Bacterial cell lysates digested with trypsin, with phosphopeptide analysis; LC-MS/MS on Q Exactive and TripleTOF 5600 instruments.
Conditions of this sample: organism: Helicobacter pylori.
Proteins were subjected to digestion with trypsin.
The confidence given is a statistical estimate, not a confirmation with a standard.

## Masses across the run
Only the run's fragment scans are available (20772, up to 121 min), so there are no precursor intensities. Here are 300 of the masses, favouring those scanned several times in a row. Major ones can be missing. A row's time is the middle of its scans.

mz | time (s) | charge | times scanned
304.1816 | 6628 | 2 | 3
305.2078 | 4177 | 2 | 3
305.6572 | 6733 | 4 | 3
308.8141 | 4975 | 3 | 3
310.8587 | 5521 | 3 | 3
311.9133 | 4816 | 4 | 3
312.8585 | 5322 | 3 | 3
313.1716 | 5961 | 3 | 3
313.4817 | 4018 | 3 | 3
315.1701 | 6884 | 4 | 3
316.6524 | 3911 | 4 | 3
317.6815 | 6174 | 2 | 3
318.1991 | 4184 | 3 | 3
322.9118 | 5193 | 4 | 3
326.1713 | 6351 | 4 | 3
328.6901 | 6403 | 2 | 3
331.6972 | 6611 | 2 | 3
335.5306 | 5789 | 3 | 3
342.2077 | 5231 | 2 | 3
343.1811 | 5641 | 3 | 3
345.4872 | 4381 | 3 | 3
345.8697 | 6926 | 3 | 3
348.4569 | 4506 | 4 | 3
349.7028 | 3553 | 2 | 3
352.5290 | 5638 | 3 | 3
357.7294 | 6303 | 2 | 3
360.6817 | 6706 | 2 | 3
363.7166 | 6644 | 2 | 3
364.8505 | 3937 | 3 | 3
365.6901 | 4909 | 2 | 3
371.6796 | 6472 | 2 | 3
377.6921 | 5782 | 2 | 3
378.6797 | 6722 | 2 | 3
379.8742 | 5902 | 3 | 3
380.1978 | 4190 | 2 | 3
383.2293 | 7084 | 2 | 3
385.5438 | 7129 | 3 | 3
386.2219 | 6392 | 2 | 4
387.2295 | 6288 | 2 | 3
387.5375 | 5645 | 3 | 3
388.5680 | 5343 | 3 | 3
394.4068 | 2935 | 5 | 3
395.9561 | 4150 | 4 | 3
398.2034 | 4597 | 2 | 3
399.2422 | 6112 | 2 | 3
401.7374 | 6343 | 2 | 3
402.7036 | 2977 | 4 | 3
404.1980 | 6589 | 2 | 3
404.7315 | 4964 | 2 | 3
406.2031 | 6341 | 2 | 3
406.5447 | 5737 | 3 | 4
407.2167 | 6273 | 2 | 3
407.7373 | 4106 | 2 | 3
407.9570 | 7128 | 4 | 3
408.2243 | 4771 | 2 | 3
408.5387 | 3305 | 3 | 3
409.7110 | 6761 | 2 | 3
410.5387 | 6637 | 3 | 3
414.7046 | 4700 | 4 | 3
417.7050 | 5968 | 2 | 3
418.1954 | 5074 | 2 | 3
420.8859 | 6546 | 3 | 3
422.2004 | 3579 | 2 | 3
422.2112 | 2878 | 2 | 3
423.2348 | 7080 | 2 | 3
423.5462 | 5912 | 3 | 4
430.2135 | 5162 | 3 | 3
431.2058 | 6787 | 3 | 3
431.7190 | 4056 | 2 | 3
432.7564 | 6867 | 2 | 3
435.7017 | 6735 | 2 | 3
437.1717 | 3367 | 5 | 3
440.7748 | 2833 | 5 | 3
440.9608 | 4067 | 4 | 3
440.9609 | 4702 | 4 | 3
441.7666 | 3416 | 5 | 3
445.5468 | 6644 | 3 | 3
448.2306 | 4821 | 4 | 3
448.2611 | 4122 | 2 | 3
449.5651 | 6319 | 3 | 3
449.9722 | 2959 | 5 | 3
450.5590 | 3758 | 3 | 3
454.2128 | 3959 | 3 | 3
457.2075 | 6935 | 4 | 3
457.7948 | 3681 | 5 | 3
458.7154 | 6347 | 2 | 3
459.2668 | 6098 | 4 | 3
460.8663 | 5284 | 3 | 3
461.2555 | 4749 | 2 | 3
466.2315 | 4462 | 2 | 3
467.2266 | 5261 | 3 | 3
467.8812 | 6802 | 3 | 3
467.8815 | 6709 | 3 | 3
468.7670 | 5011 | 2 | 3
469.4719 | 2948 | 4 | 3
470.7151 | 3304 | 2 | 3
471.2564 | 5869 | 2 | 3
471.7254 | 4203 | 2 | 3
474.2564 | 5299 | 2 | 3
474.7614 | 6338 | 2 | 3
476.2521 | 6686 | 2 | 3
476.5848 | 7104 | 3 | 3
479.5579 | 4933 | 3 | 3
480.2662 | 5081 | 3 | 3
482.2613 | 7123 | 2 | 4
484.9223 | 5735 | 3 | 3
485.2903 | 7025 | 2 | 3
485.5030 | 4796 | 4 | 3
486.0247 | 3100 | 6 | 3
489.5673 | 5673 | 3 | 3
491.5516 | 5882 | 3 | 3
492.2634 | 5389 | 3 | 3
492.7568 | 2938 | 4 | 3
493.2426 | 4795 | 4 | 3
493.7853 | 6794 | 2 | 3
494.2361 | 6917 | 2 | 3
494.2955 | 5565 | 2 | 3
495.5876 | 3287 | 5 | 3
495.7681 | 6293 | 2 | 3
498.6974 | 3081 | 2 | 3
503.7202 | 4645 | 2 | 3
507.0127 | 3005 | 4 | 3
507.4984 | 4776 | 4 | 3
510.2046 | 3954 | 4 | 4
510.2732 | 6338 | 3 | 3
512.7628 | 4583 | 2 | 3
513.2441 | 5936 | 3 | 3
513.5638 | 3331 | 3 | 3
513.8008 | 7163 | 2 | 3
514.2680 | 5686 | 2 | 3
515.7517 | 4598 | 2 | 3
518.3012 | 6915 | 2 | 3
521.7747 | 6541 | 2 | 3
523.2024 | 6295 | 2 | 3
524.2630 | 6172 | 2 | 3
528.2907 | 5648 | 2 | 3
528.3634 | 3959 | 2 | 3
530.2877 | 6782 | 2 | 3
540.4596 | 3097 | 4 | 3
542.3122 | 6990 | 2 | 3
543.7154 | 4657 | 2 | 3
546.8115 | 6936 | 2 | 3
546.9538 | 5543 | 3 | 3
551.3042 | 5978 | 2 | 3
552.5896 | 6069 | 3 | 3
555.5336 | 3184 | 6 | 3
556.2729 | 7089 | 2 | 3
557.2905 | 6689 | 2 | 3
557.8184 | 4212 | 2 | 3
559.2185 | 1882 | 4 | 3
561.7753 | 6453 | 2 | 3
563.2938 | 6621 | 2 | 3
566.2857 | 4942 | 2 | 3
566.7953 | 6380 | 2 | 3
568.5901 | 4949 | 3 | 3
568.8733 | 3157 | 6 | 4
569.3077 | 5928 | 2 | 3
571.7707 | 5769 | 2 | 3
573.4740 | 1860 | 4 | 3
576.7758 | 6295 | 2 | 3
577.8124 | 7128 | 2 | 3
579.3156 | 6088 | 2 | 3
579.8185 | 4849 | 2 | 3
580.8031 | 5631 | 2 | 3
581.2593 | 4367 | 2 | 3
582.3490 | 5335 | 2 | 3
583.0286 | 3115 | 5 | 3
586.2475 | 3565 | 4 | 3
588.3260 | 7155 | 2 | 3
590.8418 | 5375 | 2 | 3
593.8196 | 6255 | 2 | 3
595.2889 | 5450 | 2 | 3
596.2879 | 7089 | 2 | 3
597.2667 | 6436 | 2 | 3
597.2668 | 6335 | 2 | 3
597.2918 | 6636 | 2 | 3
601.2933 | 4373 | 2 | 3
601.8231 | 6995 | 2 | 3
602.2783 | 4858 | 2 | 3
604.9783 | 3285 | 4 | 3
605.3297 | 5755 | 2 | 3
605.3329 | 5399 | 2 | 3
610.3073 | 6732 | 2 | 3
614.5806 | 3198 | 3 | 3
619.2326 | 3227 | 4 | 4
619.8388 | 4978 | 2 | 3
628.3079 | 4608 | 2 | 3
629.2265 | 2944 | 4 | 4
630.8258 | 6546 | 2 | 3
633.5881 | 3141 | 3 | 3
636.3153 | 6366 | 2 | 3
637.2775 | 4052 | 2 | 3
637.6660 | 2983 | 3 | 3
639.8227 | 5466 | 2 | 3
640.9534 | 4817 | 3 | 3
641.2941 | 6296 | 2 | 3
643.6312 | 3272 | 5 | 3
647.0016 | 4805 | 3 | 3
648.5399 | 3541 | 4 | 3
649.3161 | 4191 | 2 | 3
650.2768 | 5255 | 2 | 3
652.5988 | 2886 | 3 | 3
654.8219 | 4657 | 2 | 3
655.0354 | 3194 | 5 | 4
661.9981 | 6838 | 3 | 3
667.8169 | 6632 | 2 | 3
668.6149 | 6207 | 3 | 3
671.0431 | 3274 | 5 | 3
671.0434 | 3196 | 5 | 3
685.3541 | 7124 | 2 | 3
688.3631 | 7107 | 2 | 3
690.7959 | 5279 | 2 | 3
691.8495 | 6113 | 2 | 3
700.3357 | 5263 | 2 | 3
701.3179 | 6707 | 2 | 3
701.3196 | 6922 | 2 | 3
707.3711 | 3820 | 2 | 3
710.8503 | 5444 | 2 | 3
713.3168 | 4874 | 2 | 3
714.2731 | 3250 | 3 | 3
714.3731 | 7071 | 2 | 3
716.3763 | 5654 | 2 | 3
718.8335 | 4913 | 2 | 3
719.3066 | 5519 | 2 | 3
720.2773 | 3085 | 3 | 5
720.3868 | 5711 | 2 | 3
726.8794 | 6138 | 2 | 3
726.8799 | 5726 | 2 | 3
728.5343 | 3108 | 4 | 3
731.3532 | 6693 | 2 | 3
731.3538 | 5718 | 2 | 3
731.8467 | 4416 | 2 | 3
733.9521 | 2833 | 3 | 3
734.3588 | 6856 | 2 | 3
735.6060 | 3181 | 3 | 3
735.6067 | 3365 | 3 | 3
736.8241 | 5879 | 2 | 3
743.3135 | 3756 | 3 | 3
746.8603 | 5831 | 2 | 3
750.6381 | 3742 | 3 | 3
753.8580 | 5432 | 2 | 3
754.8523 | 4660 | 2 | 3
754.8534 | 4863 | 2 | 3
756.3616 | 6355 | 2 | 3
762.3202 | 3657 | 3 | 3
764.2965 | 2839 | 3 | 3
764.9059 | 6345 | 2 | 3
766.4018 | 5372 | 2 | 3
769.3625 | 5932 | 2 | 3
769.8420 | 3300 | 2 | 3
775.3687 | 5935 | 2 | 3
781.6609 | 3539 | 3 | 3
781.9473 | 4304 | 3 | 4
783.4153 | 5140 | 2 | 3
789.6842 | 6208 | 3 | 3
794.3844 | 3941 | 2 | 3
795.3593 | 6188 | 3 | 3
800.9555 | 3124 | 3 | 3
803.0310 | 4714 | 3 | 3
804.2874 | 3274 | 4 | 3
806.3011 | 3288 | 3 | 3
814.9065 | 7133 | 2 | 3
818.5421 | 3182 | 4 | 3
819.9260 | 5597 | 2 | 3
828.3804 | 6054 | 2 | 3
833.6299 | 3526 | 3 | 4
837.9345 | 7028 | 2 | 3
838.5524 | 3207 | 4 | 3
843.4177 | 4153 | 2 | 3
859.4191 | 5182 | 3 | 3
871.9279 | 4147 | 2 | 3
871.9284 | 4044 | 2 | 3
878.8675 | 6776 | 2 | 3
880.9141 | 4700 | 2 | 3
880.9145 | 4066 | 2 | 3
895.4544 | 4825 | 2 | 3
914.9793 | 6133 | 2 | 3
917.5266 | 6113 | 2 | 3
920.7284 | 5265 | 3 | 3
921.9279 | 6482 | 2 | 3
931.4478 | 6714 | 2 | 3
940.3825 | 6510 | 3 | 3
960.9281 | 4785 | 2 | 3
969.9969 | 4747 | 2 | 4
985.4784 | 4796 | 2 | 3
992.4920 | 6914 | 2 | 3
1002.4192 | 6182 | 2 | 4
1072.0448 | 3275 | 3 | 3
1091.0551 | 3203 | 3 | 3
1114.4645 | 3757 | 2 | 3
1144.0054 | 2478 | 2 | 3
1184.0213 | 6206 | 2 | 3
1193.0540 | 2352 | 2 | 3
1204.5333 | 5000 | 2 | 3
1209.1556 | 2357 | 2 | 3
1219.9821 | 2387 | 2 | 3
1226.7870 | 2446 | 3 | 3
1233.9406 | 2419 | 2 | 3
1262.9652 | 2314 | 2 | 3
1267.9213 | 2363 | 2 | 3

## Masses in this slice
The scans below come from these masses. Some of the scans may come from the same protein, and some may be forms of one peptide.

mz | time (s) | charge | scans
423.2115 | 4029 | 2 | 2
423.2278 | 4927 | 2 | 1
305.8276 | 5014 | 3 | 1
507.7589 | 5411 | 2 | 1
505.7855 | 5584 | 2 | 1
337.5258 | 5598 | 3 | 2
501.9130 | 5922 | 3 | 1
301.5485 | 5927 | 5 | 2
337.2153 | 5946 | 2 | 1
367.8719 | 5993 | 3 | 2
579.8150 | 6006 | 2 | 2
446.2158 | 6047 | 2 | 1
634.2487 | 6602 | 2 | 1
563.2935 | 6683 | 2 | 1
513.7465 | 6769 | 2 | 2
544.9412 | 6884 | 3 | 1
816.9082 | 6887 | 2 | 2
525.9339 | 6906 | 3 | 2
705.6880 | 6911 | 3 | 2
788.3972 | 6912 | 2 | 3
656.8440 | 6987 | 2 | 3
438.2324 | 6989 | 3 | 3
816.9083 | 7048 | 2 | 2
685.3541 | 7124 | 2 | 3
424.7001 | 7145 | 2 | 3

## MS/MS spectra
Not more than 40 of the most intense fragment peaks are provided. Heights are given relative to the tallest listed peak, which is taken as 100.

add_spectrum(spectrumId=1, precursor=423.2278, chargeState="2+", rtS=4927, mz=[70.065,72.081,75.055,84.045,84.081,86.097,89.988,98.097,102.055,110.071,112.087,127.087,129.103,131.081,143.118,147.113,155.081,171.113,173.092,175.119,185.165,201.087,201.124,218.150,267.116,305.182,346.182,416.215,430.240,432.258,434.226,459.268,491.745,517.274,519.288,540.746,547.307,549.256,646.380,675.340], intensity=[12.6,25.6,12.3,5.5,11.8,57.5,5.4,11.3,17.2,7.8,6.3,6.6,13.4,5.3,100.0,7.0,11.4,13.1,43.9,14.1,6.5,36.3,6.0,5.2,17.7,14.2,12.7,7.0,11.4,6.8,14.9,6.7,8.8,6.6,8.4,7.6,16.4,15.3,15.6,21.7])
Assigned peaks: 175.119 -> y1 | 430.240 -> y4 | 517.274 -> y5 | 675.340 -> y7 | 171.113 -> b2 | 416.215 -> b5 | 143.118 -> a2 | 70.065 -> imm. P | 86.097 -> imm. L/I | 112.087 -> imm. R-NH3
Interpretation: GIGTSPTGR (prob. 60%)
From: Ligand-gated channel (CV728_03890, A0A518YF47), if the peptide is right

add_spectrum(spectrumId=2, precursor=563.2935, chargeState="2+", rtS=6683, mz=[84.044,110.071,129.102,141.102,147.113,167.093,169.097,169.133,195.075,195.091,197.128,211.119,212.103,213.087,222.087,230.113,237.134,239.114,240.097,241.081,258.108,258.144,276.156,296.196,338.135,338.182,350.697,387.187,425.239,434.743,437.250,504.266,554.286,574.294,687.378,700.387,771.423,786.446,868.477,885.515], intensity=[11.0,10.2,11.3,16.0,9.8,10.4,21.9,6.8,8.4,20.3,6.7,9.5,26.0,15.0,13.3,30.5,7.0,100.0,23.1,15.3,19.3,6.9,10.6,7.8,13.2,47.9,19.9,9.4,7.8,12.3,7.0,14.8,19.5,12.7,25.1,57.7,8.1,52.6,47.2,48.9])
Assigned peaks: 147.113 -> y1 | 276.156 -> y2 | 504.266 -> y4 | 700.387 -> y6 | 350.697 -> y6++ | 771.423 -> y7 | 868.477 -> y8 | 434.743 -> y8++ | 258.108 -> b2 | 129.102 -> y1-H2O | 258.144 -> y2-H2O | 387.187 -> y3-H2O | 240.097 -> b2-H2O | 241.081 -> b2-NH3 | 338.135 -> b3-NH3 | 230.113 -> a2 | 554.286 -> parent-H2O++ | 296.196 -> int(PVV) | 425.239 -> int(PVVE) | 84.044 -> imm. E-H2O
Interpretation: QEPAPVVEEK (prob. 99%)
From: Omp22 (omp22, Q9ZAW7)

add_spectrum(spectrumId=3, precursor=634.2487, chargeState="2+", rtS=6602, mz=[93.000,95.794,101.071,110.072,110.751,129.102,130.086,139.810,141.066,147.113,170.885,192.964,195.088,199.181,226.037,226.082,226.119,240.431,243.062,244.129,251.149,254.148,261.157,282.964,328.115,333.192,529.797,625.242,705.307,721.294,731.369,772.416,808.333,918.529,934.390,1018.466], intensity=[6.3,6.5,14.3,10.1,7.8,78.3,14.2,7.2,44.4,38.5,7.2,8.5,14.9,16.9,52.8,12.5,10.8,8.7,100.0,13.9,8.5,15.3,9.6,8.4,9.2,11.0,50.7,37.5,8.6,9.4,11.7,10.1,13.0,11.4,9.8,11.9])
Assigned peaks: none made
Interpretation: unassigned

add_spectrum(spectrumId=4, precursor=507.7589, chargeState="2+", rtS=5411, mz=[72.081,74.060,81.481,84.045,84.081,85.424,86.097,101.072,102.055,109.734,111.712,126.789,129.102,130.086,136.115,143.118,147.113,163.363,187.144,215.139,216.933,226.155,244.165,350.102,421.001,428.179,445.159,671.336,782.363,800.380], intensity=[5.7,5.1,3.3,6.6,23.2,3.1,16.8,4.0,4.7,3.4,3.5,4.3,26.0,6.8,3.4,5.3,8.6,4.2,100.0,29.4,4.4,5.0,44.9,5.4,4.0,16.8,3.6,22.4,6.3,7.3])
Assigned peaks: 147.113 -> y1 | 244.165 -> y2 | 671.336 -> y6 | 800.380 -> y7 | 215.139 -> b2 | 129.102 -> y1-H2O | 130.086 -> y1-NH3 | 226.155 -> y2-H2O | 782.363 -> y7-H2O | 74.060 -> a1 | 187.144 -> a2 | 428.179 -> int(PNTD) | 84.045 -> imm. E-H2O | 84.081 -> imm. K-NH3 | 86.097 -> imm. L/I | 102.055 -> imm. E
Interpretation: TIEPNTDPK (prob. 85%)
From: Neuraminyllactose-binding hemagglutinin family protein (F7209_01750, A0ABD6HHL4)

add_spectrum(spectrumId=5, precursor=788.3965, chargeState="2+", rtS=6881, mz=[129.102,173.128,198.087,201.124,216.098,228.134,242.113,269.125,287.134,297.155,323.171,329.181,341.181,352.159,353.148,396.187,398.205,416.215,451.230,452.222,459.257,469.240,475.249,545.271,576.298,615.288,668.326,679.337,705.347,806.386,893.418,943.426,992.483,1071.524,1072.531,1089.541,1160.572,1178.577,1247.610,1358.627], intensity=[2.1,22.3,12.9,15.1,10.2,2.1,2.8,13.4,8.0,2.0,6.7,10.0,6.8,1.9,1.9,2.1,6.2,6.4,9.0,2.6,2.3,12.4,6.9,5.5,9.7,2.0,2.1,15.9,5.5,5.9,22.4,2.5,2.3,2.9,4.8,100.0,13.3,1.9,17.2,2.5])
Assigned peaks: 475.249 -> y4 | 576.298 -> y5 | 705.347 -> y6 | 806.386 -> y7 | 893.418 -> y8 | 992.483 -> y9 | 1089.541 -> y10 | 545.271 -> y10++ | 1160.572 -> y11 | 1247.610 -> y12 | 201.124 -> b2 | 329.181 -> b3 | 416.215 -> b4 | 129.102 -> y1-H2O | 1071.524 -> y10-H2O | 1358.627 -> y13-NH3 | 679.337 -> y13-H2O++ | 398.205 -> b4-H2O | 469.240 -> b5-H2O | 173.128 -> a2 | 198.087 -> int(QS-H2O) | 216.098 -> int(QS) | 228.134 -> int(VQ) | 269.125 -> int(QSA-H2O) | 287.134 -> int(QSA)
Interpretation: TVQSAPVSTETAQEK (prob. 99%)
From: a variant or close relative of Omp22 (omp22, Q9ZAW7)

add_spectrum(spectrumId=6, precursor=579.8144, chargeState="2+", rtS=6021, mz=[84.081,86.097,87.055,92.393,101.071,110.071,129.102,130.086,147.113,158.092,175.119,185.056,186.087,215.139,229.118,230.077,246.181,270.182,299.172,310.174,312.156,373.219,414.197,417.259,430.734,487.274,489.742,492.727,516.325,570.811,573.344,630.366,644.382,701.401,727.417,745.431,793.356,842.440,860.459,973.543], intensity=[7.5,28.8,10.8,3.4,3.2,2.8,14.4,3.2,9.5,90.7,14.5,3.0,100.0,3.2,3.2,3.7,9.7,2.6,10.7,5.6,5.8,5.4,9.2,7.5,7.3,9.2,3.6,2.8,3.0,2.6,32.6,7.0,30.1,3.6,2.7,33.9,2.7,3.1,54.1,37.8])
Assigned peaks: 175.119 -> y1 | 417.259 -> y3 | 516.325 -> y4 | 573.344 -> y5 | 644.382 -> y6 | 745.431 -> y7 | 373.219 -> y7++ | 860.459 -> y8 | 430.734 -> y8++ | 973.543 -> y9 | 487.274 -> y9++ | 186.087 -> b2 | 299.172 -> b3 | 414.197 -> b4 | 727.417 -> y7-H2O | 842.440 -> y8-H2O | 87.055 -> a1 | 158.092 -> a2 | 570.811 -> parent-H2O++ | 229.118 -> int(LD) | 84.081 -> imm. K-NH3 | 86.097 -> imm. L/I
Interpretation: (+57.02)-GALDTAGVNKR (prob. 65%)
From: Small ribosomal subunit protein uS12 (rpsL, P0A0X4), if the peptide is right

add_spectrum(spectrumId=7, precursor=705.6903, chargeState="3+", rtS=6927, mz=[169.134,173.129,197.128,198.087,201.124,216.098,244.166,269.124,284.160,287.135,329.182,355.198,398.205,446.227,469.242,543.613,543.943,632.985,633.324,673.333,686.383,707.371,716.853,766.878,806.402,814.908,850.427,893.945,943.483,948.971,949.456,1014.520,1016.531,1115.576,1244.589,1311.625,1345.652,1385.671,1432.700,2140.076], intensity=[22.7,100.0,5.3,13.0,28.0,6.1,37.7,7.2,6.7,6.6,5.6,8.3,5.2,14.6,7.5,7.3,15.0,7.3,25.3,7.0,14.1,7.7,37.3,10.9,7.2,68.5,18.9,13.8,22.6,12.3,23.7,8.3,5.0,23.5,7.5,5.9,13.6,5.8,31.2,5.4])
Relative to scan 5, the neutral mass is about 539.27 Da heavier. Recurring here: that scan's b2 and b3. Shifted by that mass, divided by the ion's charge: that scan's y4 to 1014.520 (y8 here), y5 to 1115.576 (y9 here), y7 to 1345.652 (y11 here), y8 to 1432.700 (y12 here), y10++ to 814.908 (y14++ here).
Assigned peaks: 244.166 -> y2 | 686.383 -> y5 | 943.483 -> y7 | 1014.520 -> y8 | 1115.576 -> y9 | 1345.652 -> y11 | 673.333 -> y11++ | 1432.700 -> y12 | 716.853 -> y12++ | 814.908 -> y14++ | 850.427 -> y15++ | 893.945 -> y16++ | 201.124 -> b2 | 329.182 -> b3 | 355.198 -> y3-H2O | 806.402 -> y14-NH3++ | 948.971 -> y17-H2O++ | 949.456 -> y17-NH3++ | 398.205 -> b4-H2O | 469.242 -> b5-H2O | 173.129 -> a2 | 169.134 -> int(PV-CO) | 197.128 -> int(PV) | 198.087 -> int(QS-H2O) | 216.098 -> int(QS) | 269.124 -> int(QSA-H2O) | 284.160 -> int(PVS) | 287.135 -> int(QSA)
Interpretation: TVQSAPVSTETAQEK(+57.02)QEPK (prob. 70%)
From: a variant or close relative of Omp22 (omp22, Q9ZAW7), if the peptide is right

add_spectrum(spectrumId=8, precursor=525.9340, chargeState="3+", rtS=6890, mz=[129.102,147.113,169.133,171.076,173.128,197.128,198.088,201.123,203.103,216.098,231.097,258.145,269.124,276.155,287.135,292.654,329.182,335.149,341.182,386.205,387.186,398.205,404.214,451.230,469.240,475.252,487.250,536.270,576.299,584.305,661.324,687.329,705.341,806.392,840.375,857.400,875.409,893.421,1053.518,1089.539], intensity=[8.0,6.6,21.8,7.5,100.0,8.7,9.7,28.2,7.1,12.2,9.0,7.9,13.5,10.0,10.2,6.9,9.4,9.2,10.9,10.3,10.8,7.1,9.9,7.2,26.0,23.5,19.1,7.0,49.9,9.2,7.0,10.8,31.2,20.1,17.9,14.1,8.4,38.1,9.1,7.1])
Same neutral mass as scan 5, in a different charge state and at about the same time. Shared peaks include scan 5's b2, b3, y4, y5, y6, y7, y8 and y10.
Assigned peaks: 147.113 -> y1 | 276.155 -> y2 | 404.214 -> y3 | 475.252 -> y4 | 576.299 -> y5 | 705.341 -> y6 | 806.392 -> y7 | 893.421 -> y8 | 1089.539 -> y10 | 201.123 -> b2 | 329.182 -> b3 | 487.250 -> b5 | 584.305 -> b6 | 129.102 -> y1-H2O | 258.145 -> y2-H2O | 386.205 -> y3-H2O | 387.186 -> y3-NH3 | 687.329 -> y6-H2O | 875.409 -> y8-H2O | 536.270 -> y10-H2O++ | 398.205 -> b4-H2O | 469.240 -> b5-H2O | 173.128 -> a2 | 169.133 -> int(PV-CO) | 197.128 -> int(PV) | 198.088 -> int(QS-H2O) | 203.103 -> int(TE-CO) | 216.098 -> int(QS) | 231.097 -> int(TE) | 269.124 -> int(QSA-H2O) | 287.135 -> int(QSA)
Interpretation: TVQSAPVSTETAQEK (prob. 99%)
From: a variant or close relative of Omp22 (omp22, Q9ZAW7)

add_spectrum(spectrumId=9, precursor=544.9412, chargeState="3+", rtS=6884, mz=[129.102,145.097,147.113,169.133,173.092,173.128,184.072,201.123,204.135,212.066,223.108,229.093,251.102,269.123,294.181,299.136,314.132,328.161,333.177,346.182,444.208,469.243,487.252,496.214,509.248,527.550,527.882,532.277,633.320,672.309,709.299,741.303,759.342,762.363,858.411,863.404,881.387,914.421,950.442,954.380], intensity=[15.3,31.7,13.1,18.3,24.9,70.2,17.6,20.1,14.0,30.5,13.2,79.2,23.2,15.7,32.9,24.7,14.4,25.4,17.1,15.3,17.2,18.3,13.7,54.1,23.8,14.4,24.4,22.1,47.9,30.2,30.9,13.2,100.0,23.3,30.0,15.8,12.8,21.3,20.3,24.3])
Compared with scan 8, the neutral mass is about 57.02 Da heavier. The peaks in common include that scan's b2, b5 and y1. Moved by the same mass: scan 8's y2 to 333.177, y4 to 532.277, y5 to 633.320, y6 to 762.363, y7 to 863.404.
Assigned peaks: 147.113 -> y1 | 333.177 -> y2 | 532.277 -> y4 | 633.320 -> y5 | 762.363 -> y6 | 863.404 -> y7 | 950.442 -> y8 | 201.123 -> b2 | 487.252 -> b5 | 129.102 -> y1-H2O | 444.208 -> y3-NH3 | 469.243 -> b5-H2O | 173.128 -> a2
Interpretation: TVQSAPVSTETAQE(+57.02)K (prob. 70%)
From: a variant or close relative of Omp22 (omp22, Q9ZAW7), if the peptide is right

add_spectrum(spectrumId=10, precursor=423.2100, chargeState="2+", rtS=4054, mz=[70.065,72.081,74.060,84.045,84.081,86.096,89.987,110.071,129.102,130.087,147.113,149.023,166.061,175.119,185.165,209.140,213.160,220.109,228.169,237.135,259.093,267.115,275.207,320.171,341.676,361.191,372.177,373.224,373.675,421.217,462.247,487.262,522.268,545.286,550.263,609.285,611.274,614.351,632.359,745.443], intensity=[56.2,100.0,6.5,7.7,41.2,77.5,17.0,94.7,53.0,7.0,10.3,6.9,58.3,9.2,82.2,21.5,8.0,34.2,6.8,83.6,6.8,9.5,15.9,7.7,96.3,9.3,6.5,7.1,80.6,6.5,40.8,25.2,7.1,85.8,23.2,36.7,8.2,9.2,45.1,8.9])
Assigned peaks: 175.119 -> y1 | 462.247 -> y4 | 609.285 -> y5 | 373.675 -> y6++ | 237.135 -> b2 | 545.286 -> y5-CH4SO | 341.676 -> y6-CH4SO++ | 320.171 -> b3-CH4SO | 209.140 -> a2 | 72.081 -> imm. V | 110.071 -> imm. H
Interpretation: VHM(+15.99)VMGR (prob. 90%); or VHMVM(+15.99)GR (prob. 5%)
From: Outer membrane beta-barrel protein HofC (hofC, A0A0T6M6C4)

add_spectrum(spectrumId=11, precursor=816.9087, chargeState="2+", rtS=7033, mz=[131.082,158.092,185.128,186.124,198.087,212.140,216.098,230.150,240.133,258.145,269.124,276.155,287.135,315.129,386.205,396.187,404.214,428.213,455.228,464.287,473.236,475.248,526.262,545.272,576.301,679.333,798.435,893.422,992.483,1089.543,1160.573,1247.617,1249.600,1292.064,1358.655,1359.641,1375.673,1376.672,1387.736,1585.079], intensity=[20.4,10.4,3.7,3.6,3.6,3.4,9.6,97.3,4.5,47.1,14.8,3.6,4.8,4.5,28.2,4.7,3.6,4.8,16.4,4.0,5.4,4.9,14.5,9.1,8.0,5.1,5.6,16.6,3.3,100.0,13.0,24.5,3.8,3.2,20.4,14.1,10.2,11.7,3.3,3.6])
Against scan 8, this peptide measures about 57.02 Da heavier. Shared peaks include scan 8's y2, y3, y4, y5, y8 and y10. Moved by the same mass: that scan's b2 to 258.145, b3 to 386.205.
Assigned peaks: 276.155 -> y2 | 404.214 -> y3 | 475.248 -> y4 | 576.301 -> y5 | 893.422 -> y8 | 992.483 -> y9 | 1089.543 -> y10 | 545.272 -> y10++ | 1160.573 -> y11 | 1247.617 -> y12 | 1375.673 -> y13 | 258.145 -> b2 | 386.205 -> b3 | 473.236 -> b4 | 1358.655 -> y13-NH3 | 679.333 -> y13-H2O++ | 240.133 -> b2-H2O | 455.228 -> b4-H2O | 526.262 -> b5-H2O | 131.082 -> a1 | 230.150 -> a2 | 198.087 -> int(QS-H2O) | 216.098 -> int(QS) | 269.124 -> int(QSA-H2O) | 287.135 -> int(QSA) | 1376.672 -> y13 13C
Interpretation: (+57.02)-TVQSAPVSTETAQEK (prob. 60%)
From: a variant or close relative of Omp22 (omp22, Q9ZAW7), if the peptide is right

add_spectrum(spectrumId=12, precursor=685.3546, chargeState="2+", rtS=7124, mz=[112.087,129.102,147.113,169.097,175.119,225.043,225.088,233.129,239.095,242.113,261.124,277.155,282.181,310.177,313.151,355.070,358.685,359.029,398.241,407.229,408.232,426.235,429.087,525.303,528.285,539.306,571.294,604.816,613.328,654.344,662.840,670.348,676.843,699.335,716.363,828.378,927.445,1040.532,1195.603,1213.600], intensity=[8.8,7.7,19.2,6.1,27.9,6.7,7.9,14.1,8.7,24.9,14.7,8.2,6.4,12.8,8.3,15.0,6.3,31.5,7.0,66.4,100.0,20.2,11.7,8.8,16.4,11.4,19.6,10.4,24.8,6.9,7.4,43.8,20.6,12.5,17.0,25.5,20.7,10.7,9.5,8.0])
Assigned peaks: 175.119 -> y1 | 716.363 -> y5 | 358.685 -> y5++ | 613.328 -> y10++ | 242.113 -> b2 | 313.151 -> b3 | 426.235 -> b4 | 525.303 -> b5 | 654.344 -> b6 | 539.306 -> y4-NH3 | 699.335 -> y5-NH3 | 828.378 -> y6-NH3 | 927.445 -> y7-NH3 | 1040.532 -> y8-NH3 | 604.816 -> y10-NH3++ | 398.241 -> a4 | 676.843 -> parent-NH3++ | 169.097 -> int(PA) | 282.181 -> int(PAL) | 112.087 -> imm. R-NH3
Interpretation: (+57.02)-SPALVEC(+57.02)PQRR (prob. 85%)
From: Small ribosomal subunit protein uS12 (rpsL, P0A0X4)

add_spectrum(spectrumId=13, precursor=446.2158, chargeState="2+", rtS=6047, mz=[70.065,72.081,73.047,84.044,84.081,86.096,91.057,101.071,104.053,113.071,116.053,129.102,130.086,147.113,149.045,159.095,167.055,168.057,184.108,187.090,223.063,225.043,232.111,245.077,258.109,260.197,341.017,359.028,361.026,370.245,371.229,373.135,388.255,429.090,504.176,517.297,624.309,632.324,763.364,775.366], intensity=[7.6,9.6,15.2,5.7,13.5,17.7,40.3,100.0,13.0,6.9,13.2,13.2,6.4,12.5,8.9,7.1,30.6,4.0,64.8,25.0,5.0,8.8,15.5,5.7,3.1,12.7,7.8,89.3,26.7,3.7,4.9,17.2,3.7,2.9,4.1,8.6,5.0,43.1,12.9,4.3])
Assigned peaks: 147.113 -> y1 | 517.297 -> y4 | 632.324 -> y5 | 763.364 -> y6 | 129.102 -> y1-H2O | 130.086 -> y1-NH3 | 101.071 -> a1 | 232.111 -> a2 | 84.044 -> imm. E-H2O | 84.081 -> imm. K-NH3 | 86.096 -> imm. L/I | 104.053 -> imm. M
Interpretation: QMDIEQK (prob. 50%); or QMDEIQK (prob. 45%)
From: Dephospho-CoA kinase (coaE, O25502), if the peptide is right

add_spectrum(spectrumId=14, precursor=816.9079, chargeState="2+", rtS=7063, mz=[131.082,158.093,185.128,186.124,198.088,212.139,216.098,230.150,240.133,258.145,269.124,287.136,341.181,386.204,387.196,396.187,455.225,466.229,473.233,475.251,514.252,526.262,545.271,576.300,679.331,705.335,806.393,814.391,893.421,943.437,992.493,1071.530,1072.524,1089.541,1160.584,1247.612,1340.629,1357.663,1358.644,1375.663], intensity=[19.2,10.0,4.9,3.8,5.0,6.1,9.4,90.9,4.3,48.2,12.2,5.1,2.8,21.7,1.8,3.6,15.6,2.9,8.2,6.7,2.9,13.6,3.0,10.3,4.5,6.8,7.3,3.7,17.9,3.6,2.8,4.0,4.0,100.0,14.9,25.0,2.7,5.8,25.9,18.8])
Assigned peaks: 475.251 -> y4 | 576.300 -> y5 | 705.335 -> y6 | 806.393 -> y7 | 893.421 -> y8 | 992.493 -> y9 | 1089.541 -> y10 | 545.271 -> y10++ | 1160.584 -> y11 | 1247.612 -> y12 | 1375.663 -> y13 | 258.145 -> b2 | 386.204 -> b3 | 473.233 -> b4 | 1357.663 -> b13 | 1071.530 -> y10-H2O | 1072.524 -> y10-NH3 | 1358.644 -> y13-NH3 | 679.331 -> y13-H2O++ | 240.133 -> b2-H2O | 455.225 -> b4-H2O | 526.262 -> b5-H2O | 1340.629 -> b13-NH3 | 131.082 -> a1 | 230.150 -> a2 | 198.088 -> int(QS-H2O) | 216.098 -> int(QS) | 269.124 -> int(QSA-H2O) | 287.136 -> int(QSA) | 514.252 -> int(PVSTE)
Interpretation: (+57.02)-TVQSAPVSTETAQEK (prob. 45%)
From: a variant or close relative of Omp22 (omp22, Q9ZAW7), if the peptide is right

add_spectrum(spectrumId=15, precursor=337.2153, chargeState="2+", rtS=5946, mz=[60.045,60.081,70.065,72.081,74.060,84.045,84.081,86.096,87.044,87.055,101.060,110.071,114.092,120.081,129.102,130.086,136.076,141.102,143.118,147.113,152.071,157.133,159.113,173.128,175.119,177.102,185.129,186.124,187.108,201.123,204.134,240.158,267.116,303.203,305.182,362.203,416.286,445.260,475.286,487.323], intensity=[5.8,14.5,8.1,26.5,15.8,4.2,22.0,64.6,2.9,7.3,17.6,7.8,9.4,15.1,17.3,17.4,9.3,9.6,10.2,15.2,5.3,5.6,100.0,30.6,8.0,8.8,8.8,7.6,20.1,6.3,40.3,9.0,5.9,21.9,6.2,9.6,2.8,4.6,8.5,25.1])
Assigned peaks: none made
Interpretation: unidentified

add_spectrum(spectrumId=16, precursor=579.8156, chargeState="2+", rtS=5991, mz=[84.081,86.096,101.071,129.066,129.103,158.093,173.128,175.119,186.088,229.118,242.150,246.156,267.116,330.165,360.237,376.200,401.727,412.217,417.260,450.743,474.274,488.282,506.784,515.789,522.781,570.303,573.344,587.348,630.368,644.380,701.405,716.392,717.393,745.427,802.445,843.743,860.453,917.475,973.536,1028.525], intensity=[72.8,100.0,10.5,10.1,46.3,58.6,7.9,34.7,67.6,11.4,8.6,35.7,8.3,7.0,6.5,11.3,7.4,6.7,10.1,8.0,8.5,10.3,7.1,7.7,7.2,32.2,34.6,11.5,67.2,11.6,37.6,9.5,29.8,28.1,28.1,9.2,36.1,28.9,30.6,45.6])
Assigned peaks: 175.119 -> y1 | 360.237 -> y2 | 474.274 -> y3 | 573.344 -> y4 | 630.368 -> y5 | 701.405 -> y6 | 802.445 -> y7 | 401.727 -> y7++ | 917.475 -> y8 | 515.789 -> y9++ | 129.066 -> b2 | 242.150 -> b3 | 158.093 -> y1-NH3 | 506.784 -> y9-H2O++ | 101.071 -> a2 | 229.118 -> int(LD) | 330.165 -> int(LDT) | 86.096 -> imm. L/I
Interpretation: GALDTAGVNK(+57.02)R (prob. 90%)
From: Small ribosomal subunit protein uS12 (rpsL, P0A0X4)

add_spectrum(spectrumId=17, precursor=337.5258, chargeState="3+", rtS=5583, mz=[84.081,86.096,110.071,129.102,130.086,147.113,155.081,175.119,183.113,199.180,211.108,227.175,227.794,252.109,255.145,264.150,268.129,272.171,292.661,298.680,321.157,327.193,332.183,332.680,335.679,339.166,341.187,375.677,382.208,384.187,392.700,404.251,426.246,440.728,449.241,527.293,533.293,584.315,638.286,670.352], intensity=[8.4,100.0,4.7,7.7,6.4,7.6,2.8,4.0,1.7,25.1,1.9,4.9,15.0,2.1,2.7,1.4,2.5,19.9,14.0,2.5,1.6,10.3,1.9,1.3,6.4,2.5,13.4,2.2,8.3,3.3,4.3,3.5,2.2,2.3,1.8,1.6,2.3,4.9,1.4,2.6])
Assigned peaks: 147.113 -> y1 | 404.251 -> y4 | 533.293 -> y5 | 670.352 -> y6 | 335.679 -> y6++ | 392.700 -> y7++ | 449.241 -> y8++ | 227.175 -> b2 | 129.102 -> y1-H2O | 130.086 -> y1-NH3 | 384.187 -> y7-NH3++ | 440.728 -> y8-NH3++ | 339.166 -> b6-NH3++ | 199.180 -> a2 | 252.109 -> int(NH) | 84.081 -> imm. K-NH3 | 86.096 -> imm. L/I | 110.071 -> imm. H
Interpretation: ILNHESGLK (prob. 99%)
From: Acetate kinase (ackA, Q9ZKU5)

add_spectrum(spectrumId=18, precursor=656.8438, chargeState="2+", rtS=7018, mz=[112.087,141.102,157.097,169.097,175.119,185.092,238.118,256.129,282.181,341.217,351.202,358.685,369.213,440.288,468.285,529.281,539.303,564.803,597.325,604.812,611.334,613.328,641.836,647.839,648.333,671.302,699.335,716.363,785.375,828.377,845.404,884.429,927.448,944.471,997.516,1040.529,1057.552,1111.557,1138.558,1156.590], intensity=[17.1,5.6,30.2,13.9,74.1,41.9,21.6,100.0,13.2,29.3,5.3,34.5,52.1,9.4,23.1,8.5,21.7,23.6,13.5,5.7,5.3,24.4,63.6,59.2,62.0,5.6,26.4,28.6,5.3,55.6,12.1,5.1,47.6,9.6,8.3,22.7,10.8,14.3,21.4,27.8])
Compared with scan 12, the neutral mass is about 57.02 Da lighter. Shared peaks include scan 12's y1, y5, y5++ and y10++. Moved by the same mass: scan 12's b2 to 185.092, b3 to 256.129, b4 to 369.213, b5 to 468.285, b6 to 597.325.
Assigned peaks: 175.119 -> y1 | 716.363 -> y5 | 358.685 -> y5++ | 845.404 -> y6 | 944.471 -> y7 | 1057.552 -> y8 | 529.281 -> y8++ | 564.803 -> y9++ | 613.328 -> y10++ | 185.092 -> b2 | 256.129 -> b3 | 369.213 -> b4 | 468.285 -> b5 | 597.325 -> b6 | 1138.558 -> b10 | 539.303 -> y4-NH3 | 699.335 -> y5-NH3 | 828.377 -> y6-NH3 | 927.448 -> y7-NH3 | 1040.529 -> y8-NH3 | 1111.557 -> y9-NH3 | 604.812 -> y10-NH3++ | 238.118 -> b3-H2O | 351.202 -> b4-H2O | 157.097 -> a2 | 341.217 -> a4 | 440.288 -> a5 | 647.839 -> parent-H2O++ | 648.333 -> parent-NH3++ | 141.102 -> int(PA-CO) | 169.097 -> int(PA) | 282.181 -> int(PAL) | 112.087 -> imm. R-NH3
Interpretation: SPALVEC(+57.02)PQRR (prob. 99%)
From: Small ribosomal subunit protein uS12 (rpsL, P0A0X4)

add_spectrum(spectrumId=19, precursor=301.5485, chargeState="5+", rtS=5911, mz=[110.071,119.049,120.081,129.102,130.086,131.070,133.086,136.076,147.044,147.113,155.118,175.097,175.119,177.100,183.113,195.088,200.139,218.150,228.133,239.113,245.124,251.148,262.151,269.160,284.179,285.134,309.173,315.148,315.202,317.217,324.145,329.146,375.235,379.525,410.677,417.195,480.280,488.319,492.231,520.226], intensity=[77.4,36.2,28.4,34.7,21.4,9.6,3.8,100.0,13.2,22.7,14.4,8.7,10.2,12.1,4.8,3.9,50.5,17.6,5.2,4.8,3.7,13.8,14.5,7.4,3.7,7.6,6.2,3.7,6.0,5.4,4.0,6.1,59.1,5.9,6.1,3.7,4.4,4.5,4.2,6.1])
Assigned peaks: 147.113 -> y1 | 218.150 -> y2 | 317.217 -> y3 | 480.280 -> y4 | 309.173 -> y5++ | 379.525 -> y10+++ | 129.102 -> y1-H2O | 130.086 -> y1-NH3 | 200.139 -> y2-H2O | 195.088 -> int(HG) | 285.134 -> int(FH) | 110.071 -> imm. H | 120.081 -> imm. F | 136.076 -> imm. Y
Interpretation: YGFHGTSHHYVAK (prob. 99%)
From: Acetate kinase (ackA, Q9ZKU5)

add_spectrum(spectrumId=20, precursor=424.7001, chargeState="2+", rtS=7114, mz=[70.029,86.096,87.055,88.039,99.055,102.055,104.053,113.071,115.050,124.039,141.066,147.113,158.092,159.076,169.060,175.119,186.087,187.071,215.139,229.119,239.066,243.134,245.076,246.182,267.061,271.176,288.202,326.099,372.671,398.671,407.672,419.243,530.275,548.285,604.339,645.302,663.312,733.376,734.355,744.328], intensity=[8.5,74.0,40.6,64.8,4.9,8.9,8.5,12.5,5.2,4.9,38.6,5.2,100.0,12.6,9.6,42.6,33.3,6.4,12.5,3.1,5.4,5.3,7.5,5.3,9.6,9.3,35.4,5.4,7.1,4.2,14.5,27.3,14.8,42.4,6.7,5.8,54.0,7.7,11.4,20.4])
Assigned peaks: 175.119 -> y1 | 288.202 -> y2 | 419.243 -> y3 | 548.285 -> y4 | 663.312 -> y5 | 734.355 -> y6 | 186.087 -> b2 | 271.176 -> y2-NH3 | 530.275 -> y4-H2O | 645.302 -> y5-H2O | 169.060 -> b2-NH3 | 87.055 -> a1 | 158.092 -> a2 | 159.076 -> int(AD-CO) | 187.071 -> int(AD) | 245.076 -> int(DE) | 86.096 -> imm. L/I | 88.039 -> imm. D | 102.055 -> imm. E | 104.053 -> imm. M
Interpretation: NADEMLR (prob. 99%)
From: Alkyl hydroperoxide reductase C (ahpC, P21762)

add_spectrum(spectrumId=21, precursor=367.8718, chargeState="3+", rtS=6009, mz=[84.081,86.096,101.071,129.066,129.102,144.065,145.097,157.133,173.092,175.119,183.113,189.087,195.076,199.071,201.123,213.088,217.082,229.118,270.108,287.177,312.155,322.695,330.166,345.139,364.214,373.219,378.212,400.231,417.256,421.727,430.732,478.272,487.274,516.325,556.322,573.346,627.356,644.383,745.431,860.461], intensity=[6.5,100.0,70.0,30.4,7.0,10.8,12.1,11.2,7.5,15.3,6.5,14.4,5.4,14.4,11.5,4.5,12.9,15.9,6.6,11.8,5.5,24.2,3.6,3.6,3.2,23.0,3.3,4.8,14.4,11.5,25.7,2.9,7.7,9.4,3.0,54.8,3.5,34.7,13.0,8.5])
Relative to scan 16, this peptide measures about 57.02 Da lighter. Recurring here: that scan's b2 and y1. Shifted by that mass: that scan's y3 to 417.256, y4 to 516.325, y5 to 573.346, y6 to 644.383, y7 to 745.431.
Assigned peaks: 175.119 -> y1 | 417.256 -> y3 | 516.325 -> y4 | 573.346 -> y5 | 287.177 -> y5++ | 644.383 -> y6 | 322.695 -> y6++ | 745.431 -> y7 | 373.219 -> y7++ | 860.461 -> y8 | 430.732 -> y8++ | 487.274 -> y9++ | 129.066 -> b2 | 400.231 -> y3-NH3 | 556.322 -> y5-NH3 | 627.356 -> y6-NH3 | 364.214 -> y7-H2O++ | 421.727 -> y8-H2O++ | 478.272 -> y9-H2O++ | 101.071 -> a2 | 145.097 -> int(TA-CO) | 173.092 -> int(TA) | 189.087 -> int(DT-CO) | 199.071 -> int(DT-H2O) | 201.123 -> int(LD-CO) | 217.082 -> int(DT) | 229.118 -> int(LD) | 312.155 -> int(LDT-H2O) | 330.166 -> int(LDT) | 345.139 -> int(DTAG) | 84.081 -> imm. K-NH3 | 86.096 -> imm. L/I
Interpretation: GALDTAGVNKR (prob. 99%)
From: Small ribosomal subunit protein uS12 (rpsL, P0A0X4)

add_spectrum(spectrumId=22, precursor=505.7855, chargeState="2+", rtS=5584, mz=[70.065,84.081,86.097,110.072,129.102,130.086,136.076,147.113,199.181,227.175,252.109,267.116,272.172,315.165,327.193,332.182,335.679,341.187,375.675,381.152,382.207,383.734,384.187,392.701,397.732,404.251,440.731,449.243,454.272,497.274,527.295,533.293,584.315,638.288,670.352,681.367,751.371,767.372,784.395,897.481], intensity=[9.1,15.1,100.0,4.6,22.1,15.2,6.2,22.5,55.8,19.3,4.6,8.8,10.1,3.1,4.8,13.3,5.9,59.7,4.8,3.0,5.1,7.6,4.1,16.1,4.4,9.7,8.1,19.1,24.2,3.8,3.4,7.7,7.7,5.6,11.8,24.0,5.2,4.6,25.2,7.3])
Same neutral mass as scan 17, at another charge and at about the same time. Shared peaks include that scan's b2, y1, y4, y5, y6, y6++, y7++ and y8++.
Assigned peaks: 147.113 -> y1 | 404.251 -> y4 | 533.293 -> y5 | 670.352 -> y6 | 335.679 -> y6++ | 784.395 -> y7 | 392.701 -> y7++ | 897.481 -> y8 | 449.243 -> y8++ | 227.175 -> b2 | 751.371 -> b7 | 129.102 -> y1-H2O | 130.086 -> y1-NH3 | 767.372 -> y7-NH3 | 384.187 -> y7-NH3++ | 440.731 -> y8-NH3++ | 199.181 -> a2 | 497.274 -> parent-NH3++ | 252.109 -> int(NH) | 381.152 -> int(NHE) | 84.081 -> imm. K-NH3 | 86.097 -> imm. L/I | 110.072 -> imm. H
Interpretation: ILNHESGLK (prob. 99%)
From: Acetate kinase (ackA, Q9ZKU5)

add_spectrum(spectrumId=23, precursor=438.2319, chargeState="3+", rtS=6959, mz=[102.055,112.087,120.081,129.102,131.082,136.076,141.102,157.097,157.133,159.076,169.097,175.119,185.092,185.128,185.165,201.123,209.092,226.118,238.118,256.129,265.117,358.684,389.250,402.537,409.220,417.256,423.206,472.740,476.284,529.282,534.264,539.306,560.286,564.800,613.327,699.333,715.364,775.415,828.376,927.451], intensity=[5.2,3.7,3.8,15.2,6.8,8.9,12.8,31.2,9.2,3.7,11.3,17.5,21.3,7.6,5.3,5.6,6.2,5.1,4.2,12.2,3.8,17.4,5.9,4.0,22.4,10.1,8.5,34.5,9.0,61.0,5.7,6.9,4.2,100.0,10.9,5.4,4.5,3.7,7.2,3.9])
The same neutral mass as scan 18, in a different charge state. Recurring here: scan 18's b2, b3, y1, y5++, y8++, y9++ and y10++.
Assigned peaks: 175.119 -> y1 | 358.684 -> y5++ | 423.206 -> y6++ | 472.740 -> y7++ | 529.282 -> y8++ | 564.800 -> y9++ | 613.327 -> y10++ | 409.220 -> y10+++ | 185.092 -> b2 | 256.129 -> b3 | 539.306 -> y4-NH3 | 699.333 -> y5-NH3 | 828.376 -> y6-NH3 | 927.451 -> y7-NH3 | 238.118 -> b3-H2O | 157.097 -> a2 | 141.102 -> int(PA-CO) | 157.133 -> int(AL-CO) | 169.097 -> int(PA) | 185.128 -> int(AL) | 226.118 -> int(PQ) | 102.055 -> imm. E | 112.087 -> imm. R-NH3
Interpretation: SPALVEC(+57.02)PQRR (prob. 99%)
From: Small ribosomal subunit protein uS12 (rpsL, P0A0X4)

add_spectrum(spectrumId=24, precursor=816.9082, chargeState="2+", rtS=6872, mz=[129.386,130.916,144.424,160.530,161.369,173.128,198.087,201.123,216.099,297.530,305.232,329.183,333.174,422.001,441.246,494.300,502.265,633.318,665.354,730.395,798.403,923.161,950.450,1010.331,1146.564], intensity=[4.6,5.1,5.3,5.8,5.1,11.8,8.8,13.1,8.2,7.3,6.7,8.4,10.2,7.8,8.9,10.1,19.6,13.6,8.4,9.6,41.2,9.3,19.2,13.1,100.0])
Assigned peaks: 333.174 -> y2 | 633.318 -> y5 | 950.450 -> y8 | 1146.564 -> y10 | 201.123 -> b2 | 329.183 -> b3 | 665.354 -> b7-H2O | 173.128 -> a2 | 198.087 -> int(QS-H2O) | 216.099 -> int(QS)
Interpretation: TVQSAPVSTETAQE(+57.02)K (prob. 35%)
From: a variant or close relative of Omp22 (omp22, Q9ZAW7), if the peptide is right

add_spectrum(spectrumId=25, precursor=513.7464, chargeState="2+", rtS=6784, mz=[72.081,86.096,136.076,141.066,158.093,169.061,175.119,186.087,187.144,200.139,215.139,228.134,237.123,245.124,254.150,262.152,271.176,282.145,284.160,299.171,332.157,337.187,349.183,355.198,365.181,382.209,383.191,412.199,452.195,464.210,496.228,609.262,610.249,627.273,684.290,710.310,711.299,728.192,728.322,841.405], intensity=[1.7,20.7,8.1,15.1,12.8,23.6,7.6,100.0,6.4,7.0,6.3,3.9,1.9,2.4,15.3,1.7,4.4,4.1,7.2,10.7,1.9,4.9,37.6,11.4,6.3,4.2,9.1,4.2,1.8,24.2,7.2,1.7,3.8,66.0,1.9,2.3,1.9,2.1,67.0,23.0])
Assigned peaks: 175.119 -> y1 | 262.152 -> y2 | 349.183 -> y3 | 464.210 -> y4 | 627.273 -> y5 | 728.322 -> y6 | 841.405 -> y7 | 186.087 -> b2 | 299.171 -> b3 | 245.124 -> y2-NH3 | 332.157 -> y3-NH3 | 609.262 -> y5-H2O | 610.249 -> y5-NH3 | 710.310 -> y6-H2O | 711.299 -> y6-NH3 | 412.199 -> y7-H2O++ | 169.061 -> b2-NH3 | 282.145 -> b3-NH3 | 382.209 -> b4-H2O | 383.191 -> b4-NH3 | 158.093 -> a2 | 271.176 -> a3 | 187.144 -> int(LT-CO) | 200.139 -> int(NL-CO) | 215.139 -> int(LT) | 228.134 -> int(NL) | 86.096 -> imm. L/I | 136.076 -> imm. Y
Interpretation: ANLTYDSSR (prob. 99%)
From: Outer membrane beta-barrel protein HofC (hofC, A0A0T6M6C4)

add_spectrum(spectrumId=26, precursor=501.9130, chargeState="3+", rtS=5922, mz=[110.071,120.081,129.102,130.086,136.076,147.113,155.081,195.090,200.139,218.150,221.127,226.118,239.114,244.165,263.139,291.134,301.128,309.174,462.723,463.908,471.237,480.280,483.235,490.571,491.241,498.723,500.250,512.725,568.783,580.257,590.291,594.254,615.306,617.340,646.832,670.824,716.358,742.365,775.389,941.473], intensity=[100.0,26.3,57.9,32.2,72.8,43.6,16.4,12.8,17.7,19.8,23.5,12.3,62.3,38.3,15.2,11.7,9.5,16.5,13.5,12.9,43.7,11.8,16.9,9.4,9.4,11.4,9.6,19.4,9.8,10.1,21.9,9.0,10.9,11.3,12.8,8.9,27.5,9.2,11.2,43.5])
Same neutral mass as scan 19, at another charge and at about the same time. Shared peaks include scan 19's y1, y2, y4 and y5++.
Assigned peaks: 147.113 -> y1 | 218.150 -> y2 | 480.280 -> y4 | 617.340 -> y5 | 309.174 -> y5++ | 500.250 -> y9++ | 568.783 -> y10++ | 670.824 -> y12++ | 512.725 -> b9++ | 594.254 -> b10++ | 129.102 -> y1-H2O | 130.086 -> y1-NH3 | 200.139 -> y2-H2O | 263.139 -> int(YV) | 301.128 -> int(HY) | 471.237 -> int(HYVA) | 110.071 -> imm. H | 120.081 -> imm. F | 136.076 -> imm. Y
Interpretation: YGFHGTSHHYVAK (prob. 90%)
From: Acetate kinase (ackA, Q9ZKU5)

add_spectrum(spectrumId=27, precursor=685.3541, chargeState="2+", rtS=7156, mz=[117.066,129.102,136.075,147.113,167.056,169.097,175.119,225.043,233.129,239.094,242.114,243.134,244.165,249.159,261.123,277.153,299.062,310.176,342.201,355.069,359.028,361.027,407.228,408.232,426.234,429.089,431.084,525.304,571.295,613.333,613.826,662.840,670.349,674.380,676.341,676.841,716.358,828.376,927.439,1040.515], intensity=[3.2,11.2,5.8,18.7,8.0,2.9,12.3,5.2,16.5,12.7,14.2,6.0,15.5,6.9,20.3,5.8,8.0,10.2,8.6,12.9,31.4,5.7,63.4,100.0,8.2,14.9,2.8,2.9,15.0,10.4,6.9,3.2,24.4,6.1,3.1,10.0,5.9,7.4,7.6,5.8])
The same precursor as scan 12. The peaks in common include scan 12's b2, b4, b5, y1, y5 and y10++.
Assigned peaks: 175.119 -> y1 | 716.358 -> y5 | 613.333 -> y10++ | 242.114 -> b2 | 426.234 -> b4 | 525.304 -> b5 | 828.376 -> y6-NH3 | 927.439 -> y7-NH3 | 117.066 -> a1 | 676.341 -> parent-H2O++ | 676.841 -> parent-NH3++ | 342.201 -> int(LVE)
Interpretation: (+57.02)-SPALVEC(+57.02)PQRR (prob. 85%)
From: Small ribosomal subunit protein uS12 (rpsL, P0A0X4)

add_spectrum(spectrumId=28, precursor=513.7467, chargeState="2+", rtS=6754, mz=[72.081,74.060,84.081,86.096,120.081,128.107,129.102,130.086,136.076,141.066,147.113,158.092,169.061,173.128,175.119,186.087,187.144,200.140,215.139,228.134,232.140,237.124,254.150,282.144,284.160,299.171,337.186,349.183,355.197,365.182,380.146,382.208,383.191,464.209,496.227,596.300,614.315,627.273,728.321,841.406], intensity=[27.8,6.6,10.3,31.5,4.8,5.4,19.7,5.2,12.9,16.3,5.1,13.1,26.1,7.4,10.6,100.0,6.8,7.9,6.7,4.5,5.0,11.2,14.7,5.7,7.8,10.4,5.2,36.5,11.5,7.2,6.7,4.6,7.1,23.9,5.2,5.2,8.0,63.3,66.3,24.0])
The same precursor as scan 25. The peaks in common include scan 25's b2, b3, y1, y3, y4, y5, y6 and y7.
Assigned peaks: 175.119 -> y1 | 349.183 -> y3 | 464.209 -> y4 | 627.273 -> y5 | 728.321 -> y6 | 841.406 -> y7 | 186.087 -> b2 | 299.171 -> b3 | 169.061 -> b2-NH3 | 282.144 -> b3-NH3 | 382.208 -> b4-H2O | 383.191 -> b4-NH3 | 158.092 -> a2 | 187.144 -> int(LT-CO) | 200.140 -> int(NL-CO) | 215.139 -> int(LT) | 228.134 -> int(NL) | 380.146 -> int(TYD) | 74.060 -> imm. T | 86.096 -> imm. L/I | 136.076 -> imm. Y
Interpretation: ANLTYDSSR (prob. 99%)
From: Outer membrane beta-barrel protein HofC (hofC, A0A0T6M6C4)

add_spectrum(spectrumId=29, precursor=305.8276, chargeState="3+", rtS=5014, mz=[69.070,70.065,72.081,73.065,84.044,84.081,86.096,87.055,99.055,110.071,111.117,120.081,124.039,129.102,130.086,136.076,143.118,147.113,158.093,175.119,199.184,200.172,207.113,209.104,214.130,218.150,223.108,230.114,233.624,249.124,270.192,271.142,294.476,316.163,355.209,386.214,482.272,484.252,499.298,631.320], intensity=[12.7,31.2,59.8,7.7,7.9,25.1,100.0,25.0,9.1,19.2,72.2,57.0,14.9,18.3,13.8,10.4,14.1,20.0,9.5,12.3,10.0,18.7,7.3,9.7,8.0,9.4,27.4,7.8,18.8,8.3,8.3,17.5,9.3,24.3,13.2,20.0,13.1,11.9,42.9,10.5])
Assigned peaks: 147.113 -> y1 | 218.150 -> y2 | 355.209 -> y3 | 484.252 -> y4 | 631.320 -> y5 | 316.163 -> y5++ | 129.102 -> y1-H2O | 130.086 -> y1-NH3 | 233.624 -> y4-H2O++ | 87.055 -> a1 | 158.093 -> a2 | 72.081 -> imm. V | 84.044 -> imm. E-H2O | 84.081 -> imm. K-NH3 | 110.071 -> imm. H | 120.081 -> imm. F
Interpretation: NAVFEHAK (prob. 99%)
From: Peptidyl-tRNA hydrolase (pth, A0AB73QK25)

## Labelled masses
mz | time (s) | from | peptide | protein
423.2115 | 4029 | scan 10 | VHM(+15.99)VMGR (site uncertain) | hofC
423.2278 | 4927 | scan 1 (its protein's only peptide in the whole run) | GIGTSPTGR (uncertain) | Ligand-gated channel (A0A518YF47), if the peptide is right (rests on one peptide)
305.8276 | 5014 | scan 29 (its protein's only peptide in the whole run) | NAVFEHAK | pth (rests on one peptide)
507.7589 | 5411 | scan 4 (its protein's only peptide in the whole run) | TIEPNTDPK | Neuraminyllactose-binding hemagglutinin family protein (A0ABD6HHL4) (rests on one peptide)
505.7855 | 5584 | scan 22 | ILNHESGLK | ackA
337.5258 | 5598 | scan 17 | ILNHESGLK | ackA
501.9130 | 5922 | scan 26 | YGFHGTSHHYVAK | ackA
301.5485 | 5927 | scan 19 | YGFHGTSHHYVAK | ackA
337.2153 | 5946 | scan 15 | no label | -
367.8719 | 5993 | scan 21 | GALDTAGVNKR | rpsL
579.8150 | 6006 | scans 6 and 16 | GALDTAGVNK(+57.02)R | rpsL
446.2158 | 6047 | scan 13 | QMDIEQK (only a guess) | coaE, if the peptide is right
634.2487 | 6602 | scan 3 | no label | -
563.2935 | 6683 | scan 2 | QEPAPVVEEK | omp22
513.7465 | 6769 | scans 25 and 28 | ANLTYDSSR | hofC
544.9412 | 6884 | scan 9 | TVQSAPVSTETAQE(+57.02)K (uncertain) | a variant or close relative of omp22, if the peptide is right
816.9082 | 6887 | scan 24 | TVQSAPVSTETAQE(+57.02)K (only a guess) | a variant or close relative of omp22, if the peptide is right
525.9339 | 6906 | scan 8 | TVQSAPVSTETAQEK | a variant or close relative of omp22
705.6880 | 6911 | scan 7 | TVQSAPVSTETAQEK(+57.02)QEPK (uncertain) | a variant or close relative of omp22, if the peptide is right
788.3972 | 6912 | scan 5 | TVQSAPVSTETAQEK | a variant or close relative of omp22
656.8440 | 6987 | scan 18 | SPALVEC(+57.02)PQRR | rpsL
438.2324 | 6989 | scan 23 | SPALVEC(+57.02)PQRR | rpsL
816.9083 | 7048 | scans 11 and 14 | (+57.02)-TVQSAPVSTETAQEK (uncertain) | a variant or close relative of omp22, if the peptide is right
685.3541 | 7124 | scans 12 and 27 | (+57.02)-SPALVEC(+57.02)PQRR | rpsL
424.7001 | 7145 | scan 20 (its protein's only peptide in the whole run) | NADEMLR | ahpC (rests on one peptide)

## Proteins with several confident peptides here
- Scans 2, 5 and 8: 2 peptides of Omp22 (omp22, Q9ZAW7) or of its close relatives. Scans 7, 9, 11, 14 and 24 may belong here too.
- Scans 10, 25 and 28: 2 peptides of Outer membrane beta-barrel protein HofC (hofC, A0A0T6M6C4). These scans cover residues 179-194 of its 528 residues.
- Scans 12, 16, 18, 21, 23 and 27: 2 peptides of Small ribosomal subunit protein uS12 (rpsL, P0A0X4). These scans cover residues 21-31 and 100-110 of its 135 residues. Scan 6 may belong here too.
- Scans 17, 19, 22 and 26: 2 peptides of Acetate kinase (ackA, Q9ZKU5). These scans cover residues 178-190 and 268-276 of its 403 residues.